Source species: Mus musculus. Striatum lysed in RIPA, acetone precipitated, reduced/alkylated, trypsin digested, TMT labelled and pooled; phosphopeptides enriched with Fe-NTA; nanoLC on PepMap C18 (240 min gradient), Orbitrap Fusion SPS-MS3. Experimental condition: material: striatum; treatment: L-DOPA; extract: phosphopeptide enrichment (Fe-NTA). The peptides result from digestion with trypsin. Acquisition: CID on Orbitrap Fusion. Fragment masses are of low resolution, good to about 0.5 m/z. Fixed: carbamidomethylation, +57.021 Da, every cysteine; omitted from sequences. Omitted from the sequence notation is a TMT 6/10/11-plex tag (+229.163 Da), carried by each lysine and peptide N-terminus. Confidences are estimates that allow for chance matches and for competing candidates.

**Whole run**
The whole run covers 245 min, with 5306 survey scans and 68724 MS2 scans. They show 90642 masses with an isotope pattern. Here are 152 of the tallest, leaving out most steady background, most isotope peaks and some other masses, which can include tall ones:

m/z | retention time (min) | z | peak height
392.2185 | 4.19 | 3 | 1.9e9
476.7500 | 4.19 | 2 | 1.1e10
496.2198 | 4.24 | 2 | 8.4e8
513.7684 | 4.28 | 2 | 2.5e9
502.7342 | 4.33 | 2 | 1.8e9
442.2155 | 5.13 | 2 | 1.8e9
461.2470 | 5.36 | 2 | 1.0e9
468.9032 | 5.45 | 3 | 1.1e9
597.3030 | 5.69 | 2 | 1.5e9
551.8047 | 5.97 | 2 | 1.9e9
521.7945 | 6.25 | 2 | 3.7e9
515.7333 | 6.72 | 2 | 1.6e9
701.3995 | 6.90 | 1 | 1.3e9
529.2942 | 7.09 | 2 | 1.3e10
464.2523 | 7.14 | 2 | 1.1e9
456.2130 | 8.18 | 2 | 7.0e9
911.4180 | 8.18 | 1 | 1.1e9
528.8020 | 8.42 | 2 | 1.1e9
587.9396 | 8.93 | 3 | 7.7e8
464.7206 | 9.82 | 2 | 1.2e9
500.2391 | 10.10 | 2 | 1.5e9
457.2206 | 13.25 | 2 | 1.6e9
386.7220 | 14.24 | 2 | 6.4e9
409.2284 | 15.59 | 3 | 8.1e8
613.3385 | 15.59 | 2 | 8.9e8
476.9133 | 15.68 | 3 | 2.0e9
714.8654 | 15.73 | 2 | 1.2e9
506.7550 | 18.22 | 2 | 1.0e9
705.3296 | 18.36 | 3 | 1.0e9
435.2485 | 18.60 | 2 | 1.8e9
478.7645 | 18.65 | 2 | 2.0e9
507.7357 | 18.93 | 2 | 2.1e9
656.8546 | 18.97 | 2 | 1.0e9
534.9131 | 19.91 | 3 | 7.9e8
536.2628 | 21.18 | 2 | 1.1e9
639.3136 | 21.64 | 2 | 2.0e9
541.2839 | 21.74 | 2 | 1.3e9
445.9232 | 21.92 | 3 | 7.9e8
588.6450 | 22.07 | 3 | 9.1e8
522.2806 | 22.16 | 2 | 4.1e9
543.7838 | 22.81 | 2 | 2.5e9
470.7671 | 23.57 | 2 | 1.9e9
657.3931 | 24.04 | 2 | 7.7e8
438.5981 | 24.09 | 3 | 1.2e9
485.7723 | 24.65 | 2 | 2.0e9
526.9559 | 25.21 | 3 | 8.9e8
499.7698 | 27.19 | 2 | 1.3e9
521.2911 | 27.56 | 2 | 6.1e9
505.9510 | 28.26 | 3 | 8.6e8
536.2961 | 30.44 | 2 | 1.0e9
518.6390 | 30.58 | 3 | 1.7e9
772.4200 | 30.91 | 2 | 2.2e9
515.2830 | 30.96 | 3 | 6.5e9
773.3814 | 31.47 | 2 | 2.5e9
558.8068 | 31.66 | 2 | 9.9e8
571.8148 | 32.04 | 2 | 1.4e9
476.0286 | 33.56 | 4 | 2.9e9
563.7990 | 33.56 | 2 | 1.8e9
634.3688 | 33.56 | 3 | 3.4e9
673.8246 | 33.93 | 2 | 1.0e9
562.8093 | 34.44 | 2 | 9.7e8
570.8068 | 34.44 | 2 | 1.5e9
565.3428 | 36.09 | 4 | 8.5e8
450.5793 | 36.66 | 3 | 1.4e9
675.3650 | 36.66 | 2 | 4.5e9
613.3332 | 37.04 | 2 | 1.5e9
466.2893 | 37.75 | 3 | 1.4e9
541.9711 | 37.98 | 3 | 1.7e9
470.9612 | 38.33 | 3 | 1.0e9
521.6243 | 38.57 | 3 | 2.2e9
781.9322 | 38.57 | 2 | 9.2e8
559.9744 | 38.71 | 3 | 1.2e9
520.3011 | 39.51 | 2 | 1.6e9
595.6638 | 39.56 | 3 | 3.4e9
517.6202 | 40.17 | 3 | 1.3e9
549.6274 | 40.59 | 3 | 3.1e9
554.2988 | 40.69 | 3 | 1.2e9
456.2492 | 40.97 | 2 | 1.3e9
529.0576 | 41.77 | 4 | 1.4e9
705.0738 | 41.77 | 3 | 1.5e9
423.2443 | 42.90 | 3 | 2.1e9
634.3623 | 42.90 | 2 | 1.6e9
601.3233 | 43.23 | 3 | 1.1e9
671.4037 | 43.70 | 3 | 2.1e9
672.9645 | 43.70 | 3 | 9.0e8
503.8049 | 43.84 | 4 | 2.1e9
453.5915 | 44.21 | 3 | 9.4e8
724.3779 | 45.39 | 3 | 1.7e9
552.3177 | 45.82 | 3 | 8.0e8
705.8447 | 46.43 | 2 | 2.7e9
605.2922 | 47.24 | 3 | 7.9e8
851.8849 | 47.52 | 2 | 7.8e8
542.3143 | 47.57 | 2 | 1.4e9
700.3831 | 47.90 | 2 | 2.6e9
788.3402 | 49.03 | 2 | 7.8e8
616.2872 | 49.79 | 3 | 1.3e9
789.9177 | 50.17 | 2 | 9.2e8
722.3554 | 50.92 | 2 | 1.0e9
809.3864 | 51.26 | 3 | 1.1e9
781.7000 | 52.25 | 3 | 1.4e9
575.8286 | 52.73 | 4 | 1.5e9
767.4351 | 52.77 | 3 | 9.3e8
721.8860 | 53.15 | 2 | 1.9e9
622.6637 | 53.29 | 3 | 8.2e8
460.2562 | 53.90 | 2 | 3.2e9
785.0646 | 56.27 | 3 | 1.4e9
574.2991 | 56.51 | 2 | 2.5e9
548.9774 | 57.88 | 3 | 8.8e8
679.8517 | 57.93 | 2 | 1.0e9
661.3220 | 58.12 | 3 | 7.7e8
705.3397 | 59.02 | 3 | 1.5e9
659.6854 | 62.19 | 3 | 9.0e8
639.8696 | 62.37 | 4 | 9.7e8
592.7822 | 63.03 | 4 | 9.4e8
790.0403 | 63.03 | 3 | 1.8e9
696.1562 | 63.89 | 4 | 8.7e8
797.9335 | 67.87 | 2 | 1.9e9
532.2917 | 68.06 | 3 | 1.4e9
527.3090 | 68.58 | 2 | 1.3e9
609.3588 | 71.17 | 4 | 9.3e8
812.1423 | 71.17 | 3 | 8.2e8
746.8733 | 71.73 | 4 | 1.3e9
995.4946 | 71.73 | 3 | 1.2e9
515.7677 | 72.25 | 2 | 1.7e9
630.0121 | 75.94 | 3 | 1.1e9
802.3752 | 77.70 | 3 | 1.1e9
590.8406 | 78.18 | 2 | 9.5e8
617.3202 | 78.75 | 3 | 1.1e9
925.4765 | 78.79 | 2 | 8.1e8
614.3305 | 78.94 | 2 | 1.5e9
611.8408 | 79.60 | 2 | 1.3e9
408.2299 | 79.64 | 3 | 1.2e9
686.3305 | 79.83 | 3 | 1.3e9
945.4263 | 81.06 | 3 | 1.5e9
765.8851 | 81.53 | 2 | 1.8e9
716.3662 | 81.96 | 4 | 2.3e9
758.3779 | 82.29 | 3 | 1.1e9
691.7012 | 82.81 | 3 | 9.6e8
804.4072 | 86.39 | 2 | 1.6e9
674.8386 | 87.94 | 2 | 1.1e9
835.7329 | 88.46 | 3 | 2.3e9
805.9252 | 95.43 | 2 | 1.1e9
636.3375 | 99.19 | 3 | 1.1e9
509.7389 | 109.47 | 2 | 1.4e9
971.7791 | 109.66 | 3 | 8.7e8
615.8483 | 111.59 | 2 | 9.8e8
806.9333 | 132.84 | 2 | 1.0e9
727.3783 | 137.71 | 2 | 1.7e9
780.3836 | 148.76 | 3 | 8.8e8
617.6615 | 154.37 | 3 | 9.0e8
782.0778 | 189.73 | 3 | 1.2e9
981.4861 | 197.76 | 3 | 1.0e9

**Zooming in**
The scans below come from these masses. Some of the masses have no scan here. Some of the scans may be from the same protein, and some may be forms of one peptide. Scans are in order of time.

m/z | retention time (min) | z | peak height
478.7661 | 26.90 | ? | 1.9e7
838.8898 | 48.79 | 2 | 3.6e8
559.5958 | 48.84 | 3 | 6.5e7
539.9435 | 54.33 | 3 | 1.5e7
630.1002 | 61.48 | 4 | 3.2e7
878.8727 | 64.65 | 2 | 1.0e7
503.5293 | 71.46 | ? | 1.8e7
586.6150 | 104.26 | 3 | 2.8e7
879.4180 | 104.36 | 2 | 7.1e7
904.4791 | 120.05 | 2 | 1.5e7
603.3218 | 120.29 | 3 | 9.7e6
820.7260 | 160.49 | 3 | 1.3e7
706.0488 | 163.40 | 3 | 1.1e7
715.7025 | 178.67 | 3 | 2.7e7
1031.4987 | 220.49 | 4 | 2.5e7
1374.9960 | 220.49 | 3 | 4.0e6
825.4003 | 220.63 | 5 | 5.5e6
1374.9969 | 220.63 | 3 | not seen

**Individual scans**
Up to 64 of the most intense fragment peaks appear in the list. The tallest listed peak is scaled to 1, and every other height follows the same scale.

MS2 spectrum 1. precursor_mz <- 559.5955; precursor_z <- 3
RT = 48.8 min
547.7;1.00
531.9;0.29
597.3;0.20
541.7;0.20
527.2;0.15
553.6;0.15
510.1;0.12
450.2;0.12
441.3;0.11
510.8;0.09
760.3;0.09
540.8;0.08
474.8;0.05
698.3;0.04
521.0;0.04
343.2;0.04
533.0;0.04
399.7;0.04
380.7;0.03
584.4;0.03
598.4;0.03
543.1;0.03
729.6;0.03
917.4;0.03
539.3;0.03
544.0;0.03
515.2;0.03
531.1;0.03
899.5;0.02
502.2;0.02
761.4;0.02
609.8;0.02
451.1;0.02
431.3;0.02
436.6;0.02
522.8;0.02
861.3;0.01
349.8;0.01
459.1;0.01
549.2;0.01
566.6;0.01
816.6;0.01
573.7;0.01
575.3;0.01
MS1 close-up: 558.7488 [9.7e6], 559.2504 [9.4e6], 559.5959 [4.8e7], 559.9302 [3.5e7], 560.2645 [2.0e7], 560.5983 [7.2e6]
Interpretation: ETAPTSTYSS[+79.9663]PAR, high, 90% or ETAPTSTYS[+79.9663]SPAR, very low, 10%
Localization is not certain.
Source protein: Heat shock 70 kDa protein 12A (Hspa12a, Q8K0U4)
Labelled peaks for the first candidate: b8-18^2 (531.9) | y5 (597.3) | p-98^3 (527.2) | p-18^3 (553.6) | y4 (510.1) | b7-18^2 (450.2) | y6 (760.3) | b8^2 (540.8) | y8^2 (474.8) | y3 (343.2) | b6-18^2 (399.7) | y6^2 (380.7) | b9^2 (584.4) | y5 isotope (598.4) | b7 (917.4) | b7-18 (899.5) | y6 isotope (761.4)

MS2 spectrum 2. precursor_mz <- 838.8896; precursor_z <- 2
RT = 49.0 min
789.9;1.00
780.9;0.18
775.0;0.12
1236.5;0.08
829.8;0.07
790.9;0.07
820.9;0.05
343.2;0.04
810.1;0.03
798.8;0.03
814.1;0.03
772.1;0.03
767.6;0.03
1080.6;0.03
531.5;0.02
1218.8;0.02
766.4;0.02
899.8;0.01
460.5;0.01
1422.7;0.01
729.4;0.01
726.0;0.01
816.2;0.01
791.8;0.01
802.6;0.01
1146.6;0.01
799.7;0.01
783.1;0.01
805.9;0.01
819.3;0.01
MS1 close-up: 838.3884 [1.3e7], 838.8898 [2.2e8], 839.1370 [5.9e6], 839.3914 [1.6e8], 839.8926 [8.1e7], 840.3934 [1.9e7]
Interpretation: ETAPTSTYSS[+79.9663]PAR, moderate, 80% or ETAPTSTYS[+79.9663]SPAR, very low, 15%
Localization is not certain.
Source protein: Heat shock 70 kDa protein 12A (Hspa12a, Q8K0U4)
Labelled peaks for the first candidate: p-98^2 (789.9) | b10-98 (1236.5) | p-18^2 (829.8) | y3 (343.2) | b8 (1080.6) | b3 (531.5) | b5 (729.4)

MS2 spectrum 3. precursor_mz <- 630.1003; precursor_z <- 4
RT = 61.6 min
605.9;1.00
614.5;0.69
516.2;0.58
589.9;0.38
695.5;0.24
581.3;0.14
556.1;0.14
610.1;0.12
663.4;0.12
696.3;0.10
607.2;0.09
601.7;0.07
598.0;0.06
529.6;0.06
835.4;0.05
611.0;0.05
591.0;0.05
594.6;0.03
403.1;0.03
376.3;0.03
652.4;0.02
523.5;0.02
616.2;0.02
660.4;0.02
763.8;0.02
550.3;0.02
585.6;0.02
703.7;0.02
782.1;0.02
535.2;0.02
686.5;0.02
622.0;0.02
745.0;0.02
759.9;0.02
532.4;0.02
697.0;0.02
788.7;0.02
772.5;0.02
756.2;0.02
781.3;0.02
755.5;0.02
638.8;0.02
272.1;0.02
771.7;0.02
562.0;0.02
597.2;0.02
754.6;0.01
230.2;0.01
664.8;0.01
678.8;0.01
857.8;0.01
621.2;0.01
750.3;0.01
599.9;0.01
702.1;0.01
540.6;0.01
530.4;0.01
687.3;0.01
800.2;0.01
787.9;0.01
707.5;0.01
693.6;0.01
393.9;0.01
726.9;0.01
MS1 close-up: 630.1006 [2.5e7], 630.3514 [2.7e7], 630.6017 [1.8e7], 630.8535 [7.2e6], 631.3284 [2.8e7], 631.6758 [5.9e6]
Interpretation: no reliable match

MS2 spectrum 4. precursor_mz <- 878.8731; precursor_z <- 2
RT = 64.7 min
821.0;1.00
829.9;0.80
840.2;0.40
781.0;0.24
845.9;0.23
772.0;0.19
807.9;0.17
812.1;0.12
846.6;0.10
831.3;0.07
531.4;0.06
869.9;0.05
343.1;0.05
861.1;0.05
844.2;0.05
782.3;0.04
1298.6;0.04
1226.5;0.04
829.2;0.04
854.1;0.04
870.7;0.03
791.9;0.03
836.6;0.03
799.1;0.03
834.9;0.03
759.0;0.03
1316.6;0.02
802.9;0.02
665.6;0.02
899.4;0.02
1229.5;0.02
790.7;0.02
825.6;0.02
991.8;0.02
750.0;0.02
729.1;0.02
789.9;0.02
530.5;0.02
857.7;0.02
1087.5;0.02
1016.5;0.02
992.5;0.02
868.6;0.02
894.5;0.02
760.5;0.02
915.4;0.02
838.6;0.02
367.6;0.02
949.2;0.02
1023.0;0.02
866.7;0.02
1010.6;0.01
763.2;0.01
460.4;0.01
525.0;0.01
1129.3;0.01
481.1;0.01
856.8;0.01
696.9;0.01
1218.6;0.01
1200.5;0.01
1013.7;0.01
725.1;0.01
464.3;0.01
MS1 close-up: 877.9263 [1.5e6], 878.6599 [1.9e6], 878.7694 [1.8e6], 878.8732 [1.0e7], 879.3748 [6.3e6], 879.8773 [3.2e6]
Interpretation: ETAPTS[+79.9663]TYSS[+79.9663]PAR, low, 45% or ETAPTS[+79.9663]TYS[+79.9663]SPAR, very low, 20% or ETAPT[+79.9663]STYSS[+79.9663]PAR, very low, 10% or ETAPTS[+79.9663]TY[+79.9663]SSPAR, very low, 5%
Localization is not certain.
Source protein: Heat shock 70 kDa protein 12A (Hspa12a, Q8K0U4), if the peptide is right
Labelled peaks for the first candidate: p-98^2 (829.9) | b3 (531.4) | p-18^2 (869.9) | y3 (343.1) | y7-17 (844.2) | y10 (1226.5) | b10-98 (1316.6) | b7-98 (899.4) | b9-18 (1229.5)

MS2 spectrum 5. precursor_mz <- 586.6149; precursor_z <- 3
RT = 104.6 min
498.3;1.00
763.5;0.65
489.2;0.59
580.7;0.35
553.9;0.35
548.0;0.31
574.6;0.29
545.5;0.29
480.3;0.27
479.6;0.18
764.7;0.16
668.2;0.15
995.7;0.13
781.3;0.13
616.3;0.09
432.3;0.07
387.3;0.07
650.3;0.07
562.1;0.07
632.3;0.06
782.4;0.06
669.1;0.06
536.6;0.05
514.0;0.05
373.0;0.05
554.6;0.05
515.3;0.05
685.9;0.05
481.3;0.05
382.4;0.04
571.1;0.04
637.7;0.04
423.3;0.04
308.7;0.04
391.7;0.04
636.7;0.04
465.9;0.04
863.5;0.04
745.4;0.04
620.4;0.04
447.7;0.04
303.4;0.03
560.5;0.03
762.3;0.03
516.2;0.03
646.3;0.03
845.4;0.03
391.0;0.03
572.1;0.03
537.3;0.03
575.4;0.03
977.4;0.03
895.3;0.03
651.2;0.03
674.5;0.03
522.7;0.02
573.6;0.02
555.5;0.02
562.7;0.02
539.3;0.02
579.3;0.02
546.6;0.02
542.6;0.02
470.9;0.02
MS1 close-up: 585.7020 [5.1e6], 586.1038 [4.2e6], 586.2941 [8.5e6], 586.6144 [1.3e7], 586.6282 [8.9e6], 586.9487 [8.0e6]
Interpretation: EFGSLPTT[+79.9663]PSEQR, high, 95%
Source protein: Syntaxin-7 (Stx7, O70439)
Labelled peaks: y8^2 (498.3) | b5 (763.5) | p-18^3 (580.7) | p-98^3 (553.9) | y5 (616.3) | y3 (432.3) | b4 (650.3) | b5-18 (745.4) | b4 isotope (651.2)

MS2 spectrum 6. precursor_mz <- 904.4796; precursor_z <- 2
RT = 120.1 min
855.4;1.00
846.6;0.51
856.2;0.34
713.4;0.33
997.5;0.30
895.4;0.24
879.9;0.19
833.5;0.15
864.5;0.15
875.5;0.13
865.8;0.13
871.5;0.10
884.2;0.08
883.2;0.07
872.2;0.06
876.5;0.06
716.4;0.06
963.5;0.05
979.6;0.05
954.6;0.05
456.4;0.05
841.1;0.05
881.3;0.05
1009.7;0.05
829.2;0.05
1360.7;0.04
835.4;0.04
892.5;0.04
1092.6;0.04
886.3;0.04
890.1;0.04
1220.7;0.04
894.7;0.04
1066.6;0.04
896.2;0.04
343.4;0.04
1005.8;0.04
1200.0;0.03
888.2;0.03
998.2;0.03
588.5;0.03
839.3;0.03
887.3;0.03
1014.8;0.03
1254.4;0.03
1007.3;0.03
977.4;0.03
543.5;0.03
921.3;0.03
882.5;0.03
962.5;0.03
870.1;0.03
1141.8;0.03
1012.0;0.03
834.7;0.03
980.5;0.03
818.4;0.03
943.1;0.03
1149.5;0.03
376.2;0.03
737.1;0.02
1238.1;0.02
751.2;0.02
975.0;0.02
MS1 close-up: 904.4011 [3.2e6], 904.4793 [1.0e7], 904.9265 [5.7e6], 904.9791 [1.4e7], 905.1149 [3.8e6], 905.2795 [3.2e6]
Interpretation: LLSTS[+79.9663]PALQGTPASR, high, 90% or LLST[+79.9663]SPALQGTPASR, very low, 5%
Localization is not certain.
Source protein: Neurochondrin (Ncdn, Q9Z0E0)
Labelled peaks for the first candidate: p-98^2 (855.4) | b5-98 (713.4) | y10 (997.5) | p-18^2 (895.4) | y7 (716.4) | b2 (456.4) | b11-18 (1360.7) | b8 (1092.6) | b9 (1220.7) | y11-98 (1066.6) | b1 (343.4) | y6 (588.5) | b3 (543.5)

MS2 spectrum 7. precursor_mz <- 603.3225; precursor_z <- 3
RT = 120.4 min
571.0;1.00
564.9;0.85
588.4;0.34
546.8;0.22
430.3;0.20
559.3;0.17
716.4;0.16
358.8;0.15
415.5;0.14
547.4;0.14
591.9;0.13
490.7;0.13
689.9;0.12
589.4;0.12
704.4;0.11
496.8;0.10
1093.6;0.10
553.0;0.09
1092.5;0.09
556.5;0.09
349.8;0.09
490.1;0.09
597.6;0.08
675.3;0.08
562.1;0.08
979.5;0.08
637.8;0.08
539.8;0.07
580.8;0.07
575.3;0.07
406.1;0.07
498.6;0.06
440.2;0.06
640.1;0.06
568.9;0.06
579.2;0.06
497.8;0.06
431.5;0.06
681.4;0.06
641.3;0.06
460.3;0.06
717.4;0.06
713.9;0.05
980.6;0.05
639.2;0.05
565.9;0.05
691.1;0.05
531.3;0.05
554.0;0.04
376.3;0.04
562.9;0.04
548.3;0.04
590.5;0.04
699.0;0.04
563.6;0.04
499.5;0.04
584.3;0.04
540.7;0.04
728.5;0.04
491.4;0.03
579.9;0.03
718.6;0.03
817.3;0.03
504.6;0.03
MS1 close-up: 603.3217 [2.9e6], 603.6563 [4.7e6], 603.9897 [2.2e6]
Same neutral mass as scan 6, in a different charge state and at about the same time. The peaks in common include scan 6's b8, y6 and y7.
Interpretation: LLSTS[+79.9663]PALQGTPASR, moderate, 80% or LLST[+79.9663]SPALQGTPASR, very low, 10% or LLS[+79.9663]TSPALQGTPASR, very low, 5%
Localization is not certain.
Source protein: Neurochondrin (Ncdn, Q9Z0E0)
Labelled peaks for the first candidate: p-98^3 (571.0) | y6 (588.4) | b8^2 (546.8) | y4 (430.3) | y7 (716.4) | y7^2 (358.8) | y8^2 (415.5) | y6 isotope (589.4) | b8 (1092.5) | y7-18^2 (349.8) | p-18^3 (597.6) | b9-98^2 (562.1) | b7 (979.5) | y7 isotope (717.4) | b7 isotope (980.6) | y5 (531.3) | y12-98^2 (584.3)

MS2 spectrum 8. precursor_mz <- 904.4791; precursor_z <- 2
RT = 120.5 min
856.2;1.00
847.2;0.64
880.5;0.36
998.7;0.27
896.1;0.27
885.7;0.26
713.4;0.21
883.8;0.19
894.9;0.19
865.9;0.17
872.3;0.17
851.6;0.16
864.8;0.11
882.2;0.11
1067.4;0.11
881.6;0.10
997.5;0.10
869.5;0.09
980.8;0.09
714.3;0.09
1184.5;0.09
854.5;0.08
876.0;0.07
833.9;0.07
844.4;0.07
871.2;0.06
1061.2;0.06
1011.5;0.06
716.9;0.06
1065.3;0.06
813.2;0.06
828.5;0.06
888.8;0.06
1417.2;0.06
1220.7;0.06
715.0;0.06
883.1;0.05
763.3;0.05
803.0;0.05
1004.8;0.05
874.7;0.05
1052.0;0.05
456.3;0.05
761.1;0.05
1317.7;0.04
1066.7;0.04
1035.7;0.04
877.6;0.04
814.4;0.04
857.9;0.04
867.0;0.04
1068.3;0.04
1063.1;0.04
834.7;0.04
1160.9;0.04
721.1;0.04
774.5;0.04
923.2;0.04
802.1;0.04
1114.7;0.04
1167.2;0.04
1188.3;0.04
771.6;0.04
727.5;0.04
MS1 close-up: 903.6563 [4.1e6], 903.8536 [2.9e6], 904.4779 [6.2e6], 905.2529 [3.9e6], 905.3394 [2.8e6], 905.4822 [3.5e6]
The same precursor as scan 6 and at about the same time. Shared peaks include scan 6's b2, b9 and y10.
Interpretation: LLSTS[+79.9663]PALQGTPASR, low, 60% or LLST[+79.9663]SPALQGTPASR, very low, 15% or LLS[+79.9663]TSPALQGTPASR, very low, 10%
Localization is not certain.
Source protein: Neurochondrin (Ncdn, Q9Z0E0)
Labelled peaks for the first candidate: a6 (880.5) | b5-98 (713.4) | y10 (997.5) | b5-98 isotope (714.3) | b9 (1220.7) | b2 (456.3) | y11-98 (1066.7)

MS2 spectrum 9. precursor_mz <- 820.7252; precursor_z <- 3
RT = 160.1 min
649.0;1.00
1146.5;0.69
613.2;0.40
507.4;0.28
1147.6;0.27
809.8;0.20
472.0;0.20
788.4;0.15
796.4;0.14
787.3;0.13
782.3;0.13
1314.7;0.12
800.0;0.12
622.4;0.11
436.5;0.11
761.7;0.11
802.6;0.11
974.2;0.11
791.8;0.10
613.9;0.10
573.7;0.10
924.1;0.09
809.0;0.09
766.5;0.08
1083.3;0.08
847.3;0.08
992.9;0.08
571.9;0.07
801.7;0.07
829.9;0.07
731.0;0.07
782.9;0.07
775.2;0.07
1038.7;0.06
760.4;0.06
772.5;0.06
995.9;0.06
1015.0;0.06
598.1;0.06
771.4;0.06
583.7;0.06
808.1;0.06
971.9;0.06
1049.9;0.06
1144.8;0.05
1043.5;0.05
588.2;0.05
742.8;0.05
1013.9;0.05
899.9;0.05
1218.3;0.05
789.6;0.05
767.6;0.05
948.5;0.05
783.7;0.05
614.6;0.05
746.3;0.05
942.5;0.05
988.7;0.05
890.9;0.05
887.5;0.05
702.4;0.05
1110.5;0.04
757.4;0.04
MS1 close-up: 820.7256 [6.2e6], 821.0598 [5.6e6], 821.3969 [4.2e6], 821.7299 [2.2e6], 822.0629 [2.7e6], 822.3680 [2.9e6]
Interpretation: WEIAAAAAETAPTSTYSS[+79.9663]PAR, low, 60% or WEIAAAAAETAPTSTYS[+79.9663]SPAR, very low, 10% or WEIAAAAAETAPTSTY[+79.9663]SSPAR, very low, 5%
Localization is not certain.
Source protein: a variant or close relative of Heat shock 70 kDa protein 12A (Hspa12a, Q8K0U4), if the peptide is right
Labelled peaks for the first candidate: b11-18^2 (649.0) | y10 (1146.5) | b10-18^2 (613.2) | b8^2 (507.4) | y10 isotope (1147.6) | b7^2 (472.0) | p-98^3 (788.4) | b5-18 or y16-98^2 (782.3) | b11 (1314.7) | b10^2 (622.4) | b6^2 (436.5) | y20-98^2 (974.2) | y10^2 (573.7) | y8 (948.5) | y15-98^2 (746.3) | b7 (942.5)

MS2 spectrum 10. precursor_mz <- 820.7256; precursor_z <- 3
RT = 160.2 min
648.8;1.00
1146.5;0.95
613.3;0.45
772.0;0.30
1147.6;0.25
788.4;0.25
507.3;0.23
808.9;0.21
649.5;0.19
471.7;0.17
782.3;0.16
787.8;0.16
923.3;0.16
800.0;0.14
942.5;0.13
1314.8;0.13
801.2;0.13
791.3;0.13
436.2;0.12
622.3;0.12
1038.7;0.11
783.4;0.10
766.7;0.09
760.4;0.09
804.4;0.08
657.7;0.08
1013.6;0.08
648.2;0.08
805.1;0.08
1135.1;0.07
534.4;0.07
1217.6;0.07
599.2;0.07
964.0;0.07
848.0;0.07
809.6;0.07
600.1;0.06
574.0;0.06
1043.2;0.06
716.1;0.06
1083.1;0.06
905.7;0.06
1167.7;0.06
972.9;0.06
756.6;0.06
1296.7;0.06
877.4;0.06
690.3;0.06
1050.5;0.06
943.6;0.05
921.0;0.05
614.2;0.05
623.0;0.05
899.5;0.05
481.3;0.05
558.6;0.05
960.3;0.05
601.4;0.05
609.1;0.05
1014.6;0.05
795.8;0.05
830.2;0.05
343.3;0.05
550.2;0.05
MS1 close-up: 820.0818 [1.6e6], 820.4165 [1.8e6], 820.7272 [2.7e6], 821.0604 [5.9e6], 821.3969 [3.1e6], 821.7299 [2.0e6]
Interpretation: WEIAAAAAETAPTSTYSS[+79.9663]PAR, low, 50% or WEIAAAAAETAPTSTY[+79.9663]SSPAR, very low, 20% or WEIAAAAAETAPTSTYS[+79.9663]SPAR, very low, 10% or WEIAAAAAETAPTS[+79.9663]TYSSPAR, very low, 5%
Localization is not certain.
Source protein: a variant or close relative of Heat shock 70 kDa protein 12A (Hspa12a, Q8K0U4)
Labelled peaks for the first candidate: b11-18^2 (648.8) | y10 (1146.5) | b10-18^2 (613.3) | y10 isotope (1147.6) | p-98^3 (788.4) | b8^2 (507.3) | y16-98^2 or b5-18 (782.3) | b7 (942.5) | b11 (1314.8) | b10^2 (622.3) | y6 (760.4) | b11^2 (657.7) | b8 (1013.6) | y11 (1217.6) | y10^2 (574.0) | b11-18 (1296.7) | b7 isotope (943.6) | b8 isotope (1014.6) | y3 (343.3)

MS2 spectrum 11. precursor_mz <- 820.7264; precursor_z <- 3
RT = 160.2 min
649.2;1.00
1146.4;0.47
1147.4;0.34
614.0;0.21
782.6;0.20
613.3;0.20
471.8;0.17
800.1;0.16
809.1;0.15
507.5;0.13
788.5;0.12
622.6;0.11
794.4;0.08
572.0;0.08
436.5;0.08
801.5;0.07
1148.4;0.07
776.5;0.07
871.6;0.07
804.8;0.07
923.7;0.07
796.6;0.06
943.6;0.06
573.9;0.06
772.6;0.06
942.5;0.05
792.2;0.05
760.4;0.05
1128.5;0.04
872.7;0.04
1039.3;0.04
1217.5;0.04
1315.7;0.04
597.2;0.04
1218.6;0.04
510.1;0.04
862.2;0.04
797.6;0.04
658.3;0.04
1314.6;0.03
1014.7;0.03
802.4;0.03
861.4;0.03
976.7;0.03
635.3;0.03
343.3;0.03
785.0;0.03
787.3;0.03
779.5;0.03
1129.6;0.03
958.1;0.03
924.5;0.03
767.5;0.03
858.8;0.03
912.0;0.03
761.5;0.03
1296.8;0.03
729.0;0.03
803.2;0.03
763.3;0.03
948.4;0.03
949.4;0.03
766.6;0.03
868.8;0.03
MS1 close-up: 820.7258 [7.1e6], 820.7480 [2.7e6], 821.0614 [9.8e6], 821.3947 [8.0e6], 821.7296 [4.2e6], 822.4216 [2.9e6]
Against scan 1, the neutral mass is about 783.39 Da heavier. Recurring here: that scan's y3, y4 and y5.
Interpretation: WEIAAAAAETAPTSTYSS[+79.9663]PAR, high, 85% or WEIAAAAAETAPTSTYS[+79.9663]SPAR, very low, 5%
Localization is not certain.
Source protein: a variant or close relative of Heat shock 70 kDa protein 12A (Hspa12a, Q8K0U4)
Labelled peaks for the first candidate: b11-18^2 (649.2) | y10 (1146.4) | y10 isotope (1147.4) | b10-18^2 (613.3) | b7^2 (471.8) | b14^2 or b5 (800.1) | b8^2 (507.5) | p-98^3 (788.5) | b10^2 (622.6) | b6 (871.6) | y10^2 (573.9) | b7 (942.5) | b6 isotope (872.7) | y11 (1217.5) | y5 (597.2) | y11 isotope (1218.6) | y4 (510.1) | b3 (658.3) | b11 (1314.6) | y7 (861.4) | y3 (343.3) | y7-98 (763.3) | y8 (948.4)

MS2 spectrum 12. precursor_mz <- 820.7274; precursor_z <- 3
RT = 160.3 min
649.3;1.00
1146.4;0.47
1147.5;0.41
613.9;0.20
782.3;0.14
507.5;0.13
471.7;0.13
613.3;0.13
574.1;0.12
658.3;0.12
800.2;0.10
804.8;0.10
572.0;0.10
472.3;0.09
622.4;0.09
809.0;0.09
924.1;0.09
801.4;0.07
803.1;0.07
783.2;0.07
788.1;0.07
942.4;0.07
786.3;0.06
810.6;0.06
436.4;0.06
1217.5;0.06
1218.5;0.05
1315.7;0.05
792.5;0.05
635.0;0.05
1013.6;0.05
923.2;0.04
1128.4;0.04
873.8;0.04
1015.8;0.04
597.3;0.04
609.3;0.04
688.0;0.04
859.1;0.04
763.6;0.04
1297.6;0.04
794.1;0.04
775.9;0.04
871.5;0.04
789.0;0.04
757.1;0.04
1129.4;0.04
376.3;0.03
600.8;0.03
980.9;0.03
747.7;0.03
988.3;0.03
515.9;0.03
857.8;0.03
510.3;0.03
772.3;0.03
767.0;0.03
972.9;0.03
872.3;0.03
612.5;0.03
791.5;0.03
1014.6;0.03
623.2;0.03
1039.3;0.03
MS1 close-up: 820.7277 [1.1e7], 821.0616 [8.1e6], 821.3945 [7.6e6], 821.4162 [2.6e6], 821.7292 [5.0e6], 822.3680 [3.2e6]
The same precursor as scan 11 and at about the same time. The peaks in common include that scan's b7^2, b8^2, b10^2, y4, y5, y10, y10^2 and y11.
Interpretation: WEIAAAAAETAPTSTYSS[+79.9663]PAR, moderate, 70% or WEIAAAAAETAPTSTYS[+79.9663]SPAR, very low, 10% or WEIAAAAAETAPTSTY[+79.9663]SSPAR, very low, 5% or WEIAAAAAETAPTS[+79.9663]TYSSPAR, very low, 5%
Localization is not certain.
Source protein: a variant or close relative of Heat shock 70 kDa protein 12A (Hspa12a, Q8K0U4)
Labelled peaks for the first candidate: b11-18^2 or b11-17^2 (649.3) | y10 (1146.4) | y10 isotope (1147.5) | b5-18 (782.3) | b8^2 (507.5) | b7^2 (471.7) | b10-18^2 (613.3) | y10^2 (574.1) | b3 (658.3) | b5 or b14^2 (800.2) | b9^2 (572.0) | b10^2 (622.4) | b5-18 isotope (783.2) | b7 (942.4) | y11 (1217.5) | y11 isotope (1218.5) | b8 (1013.6) | y5 (597.3) | y11^2 (609.3) | b6 (871.5) | y4 (510.3) | b8 isotope (1014.6)

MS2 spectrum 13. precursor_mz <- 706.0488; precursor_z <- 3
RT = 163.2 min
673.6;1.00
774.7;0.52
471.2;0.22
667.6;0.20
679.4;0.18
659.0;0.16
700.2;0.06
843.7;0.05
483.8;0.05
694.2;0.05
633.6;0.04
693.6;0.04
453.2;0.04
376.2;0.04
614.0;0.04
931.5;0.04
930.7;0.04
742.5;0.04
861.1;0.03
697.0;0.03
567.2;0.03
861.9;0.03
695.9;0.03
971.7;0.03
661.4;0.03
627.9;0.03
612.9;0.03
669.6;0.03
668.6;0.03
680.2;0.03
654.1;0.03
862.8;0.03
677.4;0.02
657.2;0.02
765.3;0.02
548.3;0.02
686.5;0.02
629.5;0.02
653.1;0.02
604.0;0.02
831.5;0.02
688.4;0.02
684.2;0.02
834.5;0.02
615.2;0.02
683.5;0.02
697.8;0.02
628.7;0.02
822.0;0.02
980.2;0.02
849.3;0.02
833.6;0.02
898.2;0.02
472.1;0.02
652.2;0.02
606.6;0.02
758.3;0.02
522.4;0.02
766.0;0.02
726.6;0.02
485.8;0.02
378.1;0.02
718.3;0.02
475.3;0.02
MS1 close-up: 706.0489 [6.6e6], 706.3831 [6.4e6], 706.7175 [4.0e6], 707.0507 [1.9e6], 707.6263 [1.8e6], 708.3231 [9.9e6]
Interpretation: FIS[+79.9663]ADQ[+0.9840]SVALGELVK, very low, 35%
Source protein: Heat shock 70 kDa protein 12A (Hspa12a, Q8K0U4), if the peptide is right
Labelled peaks: p-98^3 (673.6) | y5 (774.7) | y7-18^2 (471.2) | b5 (843.7) | a3 (629.5)

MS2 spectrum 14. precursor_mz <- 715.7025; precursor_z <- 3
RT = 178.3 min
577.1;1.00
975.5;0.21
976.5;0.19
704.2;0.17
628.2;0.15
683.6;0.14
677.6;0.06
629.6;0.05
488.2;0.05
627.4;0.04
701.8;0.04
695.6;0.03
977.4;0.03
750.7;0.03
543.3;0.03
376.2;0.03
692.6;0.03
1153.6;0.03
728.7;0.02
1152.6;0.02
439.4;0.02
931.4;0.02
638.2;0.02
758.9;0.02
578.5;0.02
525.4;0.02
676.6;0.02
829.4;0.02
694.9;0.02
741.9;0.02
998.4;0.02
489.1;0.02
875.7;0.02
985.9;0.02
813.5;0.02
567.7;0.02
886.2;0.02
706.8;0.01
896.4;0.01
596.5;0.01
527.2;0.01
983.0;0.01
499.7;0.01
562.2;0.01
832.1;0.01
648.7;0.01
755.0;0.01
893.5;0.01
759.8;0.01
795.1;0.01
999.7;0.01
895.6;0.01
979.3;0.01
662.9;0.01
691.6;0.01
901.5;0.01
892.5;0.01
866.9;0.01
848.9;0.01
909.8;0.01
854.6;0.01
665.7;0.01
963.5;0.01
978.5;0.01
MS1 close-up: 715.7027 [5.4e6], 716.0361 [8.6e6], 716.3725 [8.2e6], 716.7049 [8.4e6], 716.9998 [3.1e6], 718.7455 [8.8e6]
Interpretation: LAIS[+79.9663]PTTPGPSWPGDALR, high, 95%
Source protein: Neurochondrin (Ncdn, Q9Z0E0)
Labelled peaks: y11^2 (577.1) | b7-18 (975.5) | y6 (628.2) | y12^2 (627.4) | y11 (1152.6)

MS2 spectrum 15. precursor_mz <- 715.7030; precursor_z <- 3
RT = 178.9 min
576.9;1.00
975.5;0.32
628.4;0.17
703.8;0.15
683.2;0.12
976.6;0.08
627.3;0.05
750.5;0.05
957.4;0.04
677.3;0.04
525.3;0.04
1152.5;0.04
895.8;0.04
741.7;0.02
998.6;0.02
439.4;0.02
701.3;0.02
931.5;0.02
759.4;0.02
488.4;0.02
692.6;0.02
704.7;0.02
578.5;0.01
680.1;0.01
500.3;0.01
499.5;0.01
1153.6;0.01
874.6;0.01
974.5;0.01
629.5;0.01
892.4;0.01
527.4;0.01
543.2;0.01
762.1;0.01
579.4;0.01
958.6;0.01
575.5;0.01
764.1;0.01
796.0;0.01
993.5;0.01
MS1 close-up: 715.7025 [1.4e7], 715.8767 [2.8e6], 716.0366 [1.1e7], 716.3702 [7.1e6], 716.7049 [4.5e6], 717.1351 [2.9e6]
Same precursor as scan 14. Shared peaks include scan 14's y6, y11, y11^2 and y12^2.
Interpretation: LAIS[+79.9663]PTTPGPSWPGDALR, high, 90%
Source protein: Neurochondrin (Ncdn, Q9Z0E0)
Labelled peaks: y11^2 (576.9) | b7-18 (975.5) | y6 (628.4) | p-98^3 (683.2) | b7-18 isotope (976.6) | y12^2 (627.3) | b12-18^2 (750.5) | b9-98^2 (525.3) | y11 (1152.5) | y9 (998.6) | y11 isotope (1153.6) | y6 isotope (629.5)

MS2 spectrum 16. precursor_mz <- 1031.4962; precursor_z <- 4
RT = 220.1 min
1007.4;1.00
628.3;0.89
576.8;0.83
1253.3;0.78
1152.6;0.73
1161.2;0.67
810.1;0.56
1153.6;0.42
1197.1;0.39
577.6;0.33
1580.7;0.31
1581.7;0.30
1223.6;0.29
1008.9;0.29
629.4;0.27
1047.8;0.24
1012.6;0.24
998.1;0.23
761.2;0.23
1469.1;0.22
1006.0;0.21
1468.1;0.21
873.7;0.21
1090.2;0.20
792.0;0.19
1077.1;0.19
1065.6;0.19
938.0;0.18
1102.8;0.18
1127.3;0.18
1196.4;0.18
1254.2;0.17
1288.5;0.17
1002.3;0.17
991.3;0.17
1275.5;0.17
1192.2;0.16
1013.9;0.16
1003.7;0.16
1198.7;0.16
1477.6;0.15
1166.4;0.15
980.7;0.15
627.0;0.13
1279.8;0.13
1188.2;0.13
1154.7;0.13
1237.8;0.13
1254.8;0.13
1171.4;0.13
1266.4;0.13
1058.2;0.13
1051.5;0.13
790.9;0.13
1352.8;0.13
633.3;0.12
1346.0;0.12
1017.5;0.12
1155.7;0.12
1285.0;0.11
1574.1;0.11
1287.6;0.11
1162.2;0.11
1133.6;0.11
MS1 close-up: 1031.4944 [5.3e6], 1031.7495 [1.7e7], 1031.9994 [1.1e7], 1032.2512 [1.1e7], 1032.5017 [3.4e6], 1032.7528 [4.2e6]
Relative to scan 15, this peptide measures about 1977.87 Da heavier. Recurring here: that scan's y6, y11 and y11^2.
Interpretation: TLYEEAEEASDISQQVANLAIS[+79.9663]PTTPGPSWPGDALR, moderate, 65% or TLYEEAEEASDISQQVANLAISPTT[+79.9663]PGPSWPGDALR, very low, 15%
Localization is not certain.
Source protein: Neurochondrin (Ncdn, Q9Z0E0), if the peptide is right
Labelled peaks for the first candidate: p-98^4 (1007.4) | y6 (628.3) | y11^2 (576.8) | b21^2 (1253.3) | y11 (1152.6) | b19^2 (1161.2) | y15^2 (810.1) | y11 isotope (1153.6) | b12 (1580.7) | b12 isotope (1581.7) | y6 isotope (629.4) | b7 (1065.6) | y25-98^2 (1279.8) | b22-98^2 (1287.6)

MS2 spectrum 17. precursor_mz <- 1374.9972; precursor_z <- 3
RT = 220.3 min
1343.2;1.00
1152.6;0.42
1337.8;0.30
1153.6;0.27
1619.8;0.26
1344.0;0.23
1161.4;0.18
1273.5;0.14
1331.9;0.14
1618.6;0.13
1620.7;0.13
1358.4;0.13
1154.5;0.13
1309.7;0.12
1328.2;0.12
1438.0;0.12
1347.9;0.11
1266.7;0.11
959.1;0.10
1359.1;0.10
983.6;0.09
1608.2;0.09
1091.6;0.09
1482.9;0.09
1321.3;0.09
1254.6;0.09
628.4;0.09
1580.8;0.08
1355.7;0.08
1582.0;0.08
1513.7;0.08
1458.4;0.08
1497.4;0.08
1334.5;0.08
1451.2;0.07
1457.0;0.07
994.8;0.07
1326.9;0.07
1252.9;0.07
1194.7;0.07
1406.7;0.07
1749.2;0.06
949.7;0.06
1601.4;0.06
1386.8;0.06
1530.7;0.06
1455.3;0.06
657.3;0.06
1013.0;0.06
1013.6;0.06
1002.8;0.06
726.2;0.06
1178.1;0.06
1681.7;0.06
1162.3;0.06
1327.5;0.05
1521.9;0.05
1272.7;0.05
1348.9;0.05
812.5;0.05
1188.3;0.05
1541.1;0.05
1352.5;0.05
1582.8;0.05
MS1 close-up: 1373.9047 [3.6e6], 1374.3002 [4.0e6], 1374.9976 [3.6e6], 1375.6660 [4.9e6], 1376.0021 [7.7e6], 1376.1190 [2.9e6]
Interpretation: TLYEEAEEASDISQQVANLAIS[+79.9663]PTTPGPSWPGDALR, low, 40% or TLYEEAEEASDISQQVANLAISPTT[+79.9663]PGPSWPGDALR, very low, 10%
Localization is not certain.
Source protein: Neurochondrin (Ncdn, Q9Z0E0), if the peptide is right
Labelled peaks for the first candidate: y11 (1152.6) | y11 isotope (1153.6) | b19^2 (1161.4) | y15 (1618.6) | y21-18^2 (1091.6) | y6 (628.4) | b12 (1580.8) | b12 isotope (1582.0) | b10-18 (1334.5) | b8 (1194.7) | b10 (1352.5)

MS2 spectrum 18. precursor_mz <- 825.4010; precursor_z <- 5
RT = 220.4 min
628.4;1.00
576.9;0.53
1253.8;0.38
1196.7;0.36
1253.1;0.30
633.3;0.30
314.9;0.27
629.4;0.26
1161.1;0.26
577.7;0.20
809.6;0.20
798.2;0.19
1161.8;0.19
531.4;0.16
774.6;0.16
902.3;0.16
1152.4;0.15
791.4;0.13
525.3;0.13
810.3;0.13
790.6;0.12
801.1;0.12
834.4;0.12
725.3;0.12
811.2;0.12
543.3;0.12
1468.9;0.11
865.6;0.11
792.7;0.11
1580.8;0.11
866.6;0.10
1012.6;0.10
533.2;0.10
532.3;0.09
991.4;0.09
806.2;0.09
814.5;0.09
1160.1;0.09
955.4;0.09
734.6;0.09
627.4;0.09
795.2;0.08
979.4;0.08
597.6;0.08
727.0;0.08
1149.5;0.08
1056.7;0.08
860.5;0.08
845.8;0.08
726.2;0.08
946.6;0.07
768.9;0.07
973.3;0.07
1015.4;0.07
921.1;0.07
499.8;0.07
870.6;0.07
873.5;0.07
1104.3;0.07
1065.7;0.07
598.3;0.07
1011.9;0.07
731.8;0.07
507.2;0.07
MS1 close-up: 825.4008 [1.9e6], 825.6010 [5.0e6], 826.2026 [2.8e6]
Compared with scan 15, the neutral mass is about 1977.88 Da heavier. Shared peaks include scan 15's y6, y11^2 and y12^2.
Interpretation: TLYEEAEEASDISQQVANLAIS[+79.9663]PTTPGPSWPGDALR, moderate, 75% or TLYEEAEEASDISQQVANLAISPTT[+79.9663]PGPSWPGDALR, very low, 5% or TLYEEAEEASDISQQVANLAISPT[+79.9663]TPGPSWPGDALR, very low, 5%
Localization is not certain.
Source protein: Neurochondrin (Ncdn, Q9Z0E0)
Labelled peaks for the first candidate: y6 (628.4) | y11^2 (576.9) | y12 (1253.8) | b20^2 (1196.7) | b21^2 (1253.1) | b9^2 (633.3) | y6^2 (314.9) | y6 isotope (629.4) | b19^2 (1161.1) | y5 (531.4) | y11 or b19-18^2 (1152.4) | b5 (865.6) | b12 (1580.8) | p-98^5 (806.2) | y7 (814.5) | b11^2 (734.6) | y12^2 (627.4) | y19^2 (1015.4) | y9^2 (499.8) | b7 (1065.7)

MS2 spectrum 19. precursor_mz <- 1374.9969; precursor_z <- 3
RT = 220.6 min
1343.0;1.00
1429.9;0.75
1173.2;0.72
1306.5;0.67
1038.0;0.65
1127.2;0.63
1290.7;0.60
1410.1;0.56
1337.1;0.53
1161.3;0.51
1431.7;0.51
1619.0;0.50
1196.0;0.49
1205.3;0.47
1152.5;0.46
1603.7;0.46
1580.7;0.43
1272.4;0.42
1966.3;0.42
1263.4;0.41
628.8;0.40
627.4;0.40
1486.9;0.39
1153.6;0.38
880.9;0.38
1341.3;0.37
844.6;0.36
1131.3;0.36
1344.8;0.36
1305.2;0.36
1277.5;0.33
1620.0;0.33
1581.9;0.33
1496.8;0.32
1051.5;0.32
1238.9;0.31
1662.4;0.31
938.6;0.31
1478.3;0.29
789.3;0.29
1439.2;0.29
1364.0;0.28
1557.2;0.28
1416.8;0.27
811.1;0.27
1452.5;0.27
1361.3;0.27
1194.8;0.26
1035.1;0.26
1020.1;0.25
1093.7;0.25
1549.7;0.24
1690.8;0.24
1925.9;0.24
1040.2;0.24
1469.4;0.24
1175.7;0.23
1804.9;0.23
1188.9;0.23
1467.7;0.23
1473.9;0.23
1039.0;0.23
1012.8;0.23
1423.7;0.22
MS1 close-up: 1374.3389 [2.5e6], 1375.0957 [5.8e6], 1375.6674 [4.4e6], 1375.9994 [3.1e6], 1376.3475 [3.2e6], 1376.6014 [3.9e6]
Interpretation: TLYEEAEEASDISQQVANLAIS[+79.9663]PTTPGPSWPGDALR, low, 55% or TLYEEAEEASDISQQVANLAISPTT[+79.9663]PGPSWPGDALR, very low, 20% or TLYEEAEEASDISQQVANLAISPT[+79.9663]TPGPSWPGDALR, very low, 5%
Localization is not certain.
Source protein: Neurochondrin (Ncdn, Q9Z0E0)
Labelled peaks for the first candidate: y27^2 (1429.9) | b19^2 (1161.3) | y15 (1619.0) | y11 (1152.5) | b12 (1580.7) | y24^2 (1272.4) | b35-18^2 (1966.3) | y12^2 (627.4) | y11 isotope (1153.6) | y15 isotope (1620.0) | b12 isotope (1581.9) | y20^2 (1051.5) | b8 (1194.8) | b35-98^2 (1925.9) | b11 (1467.7)

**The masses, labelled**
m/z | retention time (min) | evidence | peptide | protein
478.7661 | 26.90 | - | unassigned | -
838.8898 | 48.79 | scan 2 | ETAPTSTYSS[+79.9663]PAR (site uncertain) | Hspa12a
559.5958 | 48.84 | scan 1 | ETAPTSTYSS[+79.9663]PAR (site uncertain) | Hspa12a
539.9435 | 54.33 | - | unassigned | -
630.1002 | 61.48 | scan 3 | unassigned | -
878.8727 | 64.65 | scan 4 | ETAPTS[+79.9663]TYSS[+79.9663]PAR (only a guess) | Hspa12a, if the peptide is right
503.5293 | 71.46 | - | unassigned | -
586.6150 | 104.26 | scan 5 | EFGSLPTT[+79.9663]PSEQR | Stx7
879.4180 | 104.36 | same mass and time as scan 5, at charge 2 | EFGSLPTT[+79.9663]PSEQR | Stx7
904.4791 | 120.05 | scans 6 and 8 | LLSTS[+79.9663]PALQGTPASR (site uncertain) | Ncdn
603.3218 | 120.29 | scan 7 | LLSTS[+79.9663]PALQGTPASR (site uncertain) | Ncdn
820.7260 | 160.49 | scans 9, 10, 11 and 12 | WEIAAAAAETAPTSTYSS[+79.9663]PAR (site uncertain) | a variant or close relative of Hspa12a
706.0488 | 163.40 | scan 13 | FIS[+79.9663]ADQ[+0.9840]SVALGELVK (only a guess) | Hspa12a, if the peptide is right
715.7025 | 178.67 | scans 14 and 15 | LAIS[+79.9663]PTTPGPSWPGDALR | Ncdn
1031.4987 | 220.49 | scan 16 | TLYEEAEEASDISQQVANLAIS[+79.9663]PTTPGPSWPGDALR (uncertain) | Ncdn, if the peptide is right
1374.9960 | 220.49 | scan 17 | TLYEEAEEASDISQQVANLAIS[+79.9663]PTTPGPSWPGDALR (only a guess) | Ncdn, if the peptide is right
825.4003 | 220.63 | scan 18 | TLYEEAEEASDISQQVANLAIS[+79.9663]PTTPGPSWPGDALR (site uncertain) | Ncdn
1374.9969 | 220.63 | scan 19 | TLYEEAEEASDISQQVANLAIS[+79.9663]PTTPGPSWPGDALR (site uncertain) | Ncdn

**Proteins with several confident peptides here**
- Scans 1, 2, 10, 11 and 12: 2 peptides of Heat shock 70 kDa protein 12A (Hspa12a, Q8K0U4) or of its close relatives. Scans 4, 9 and 13 may belong here too.
- Scans 6, 7, 8, 14, 15, 18 and 19: 3 peptides of Neurochondrin (Ncdn, Q9Z0E0). These scans cover residues 427-462 and 579-593 of its 729 residues. Scans 16 and 17 may belong here too.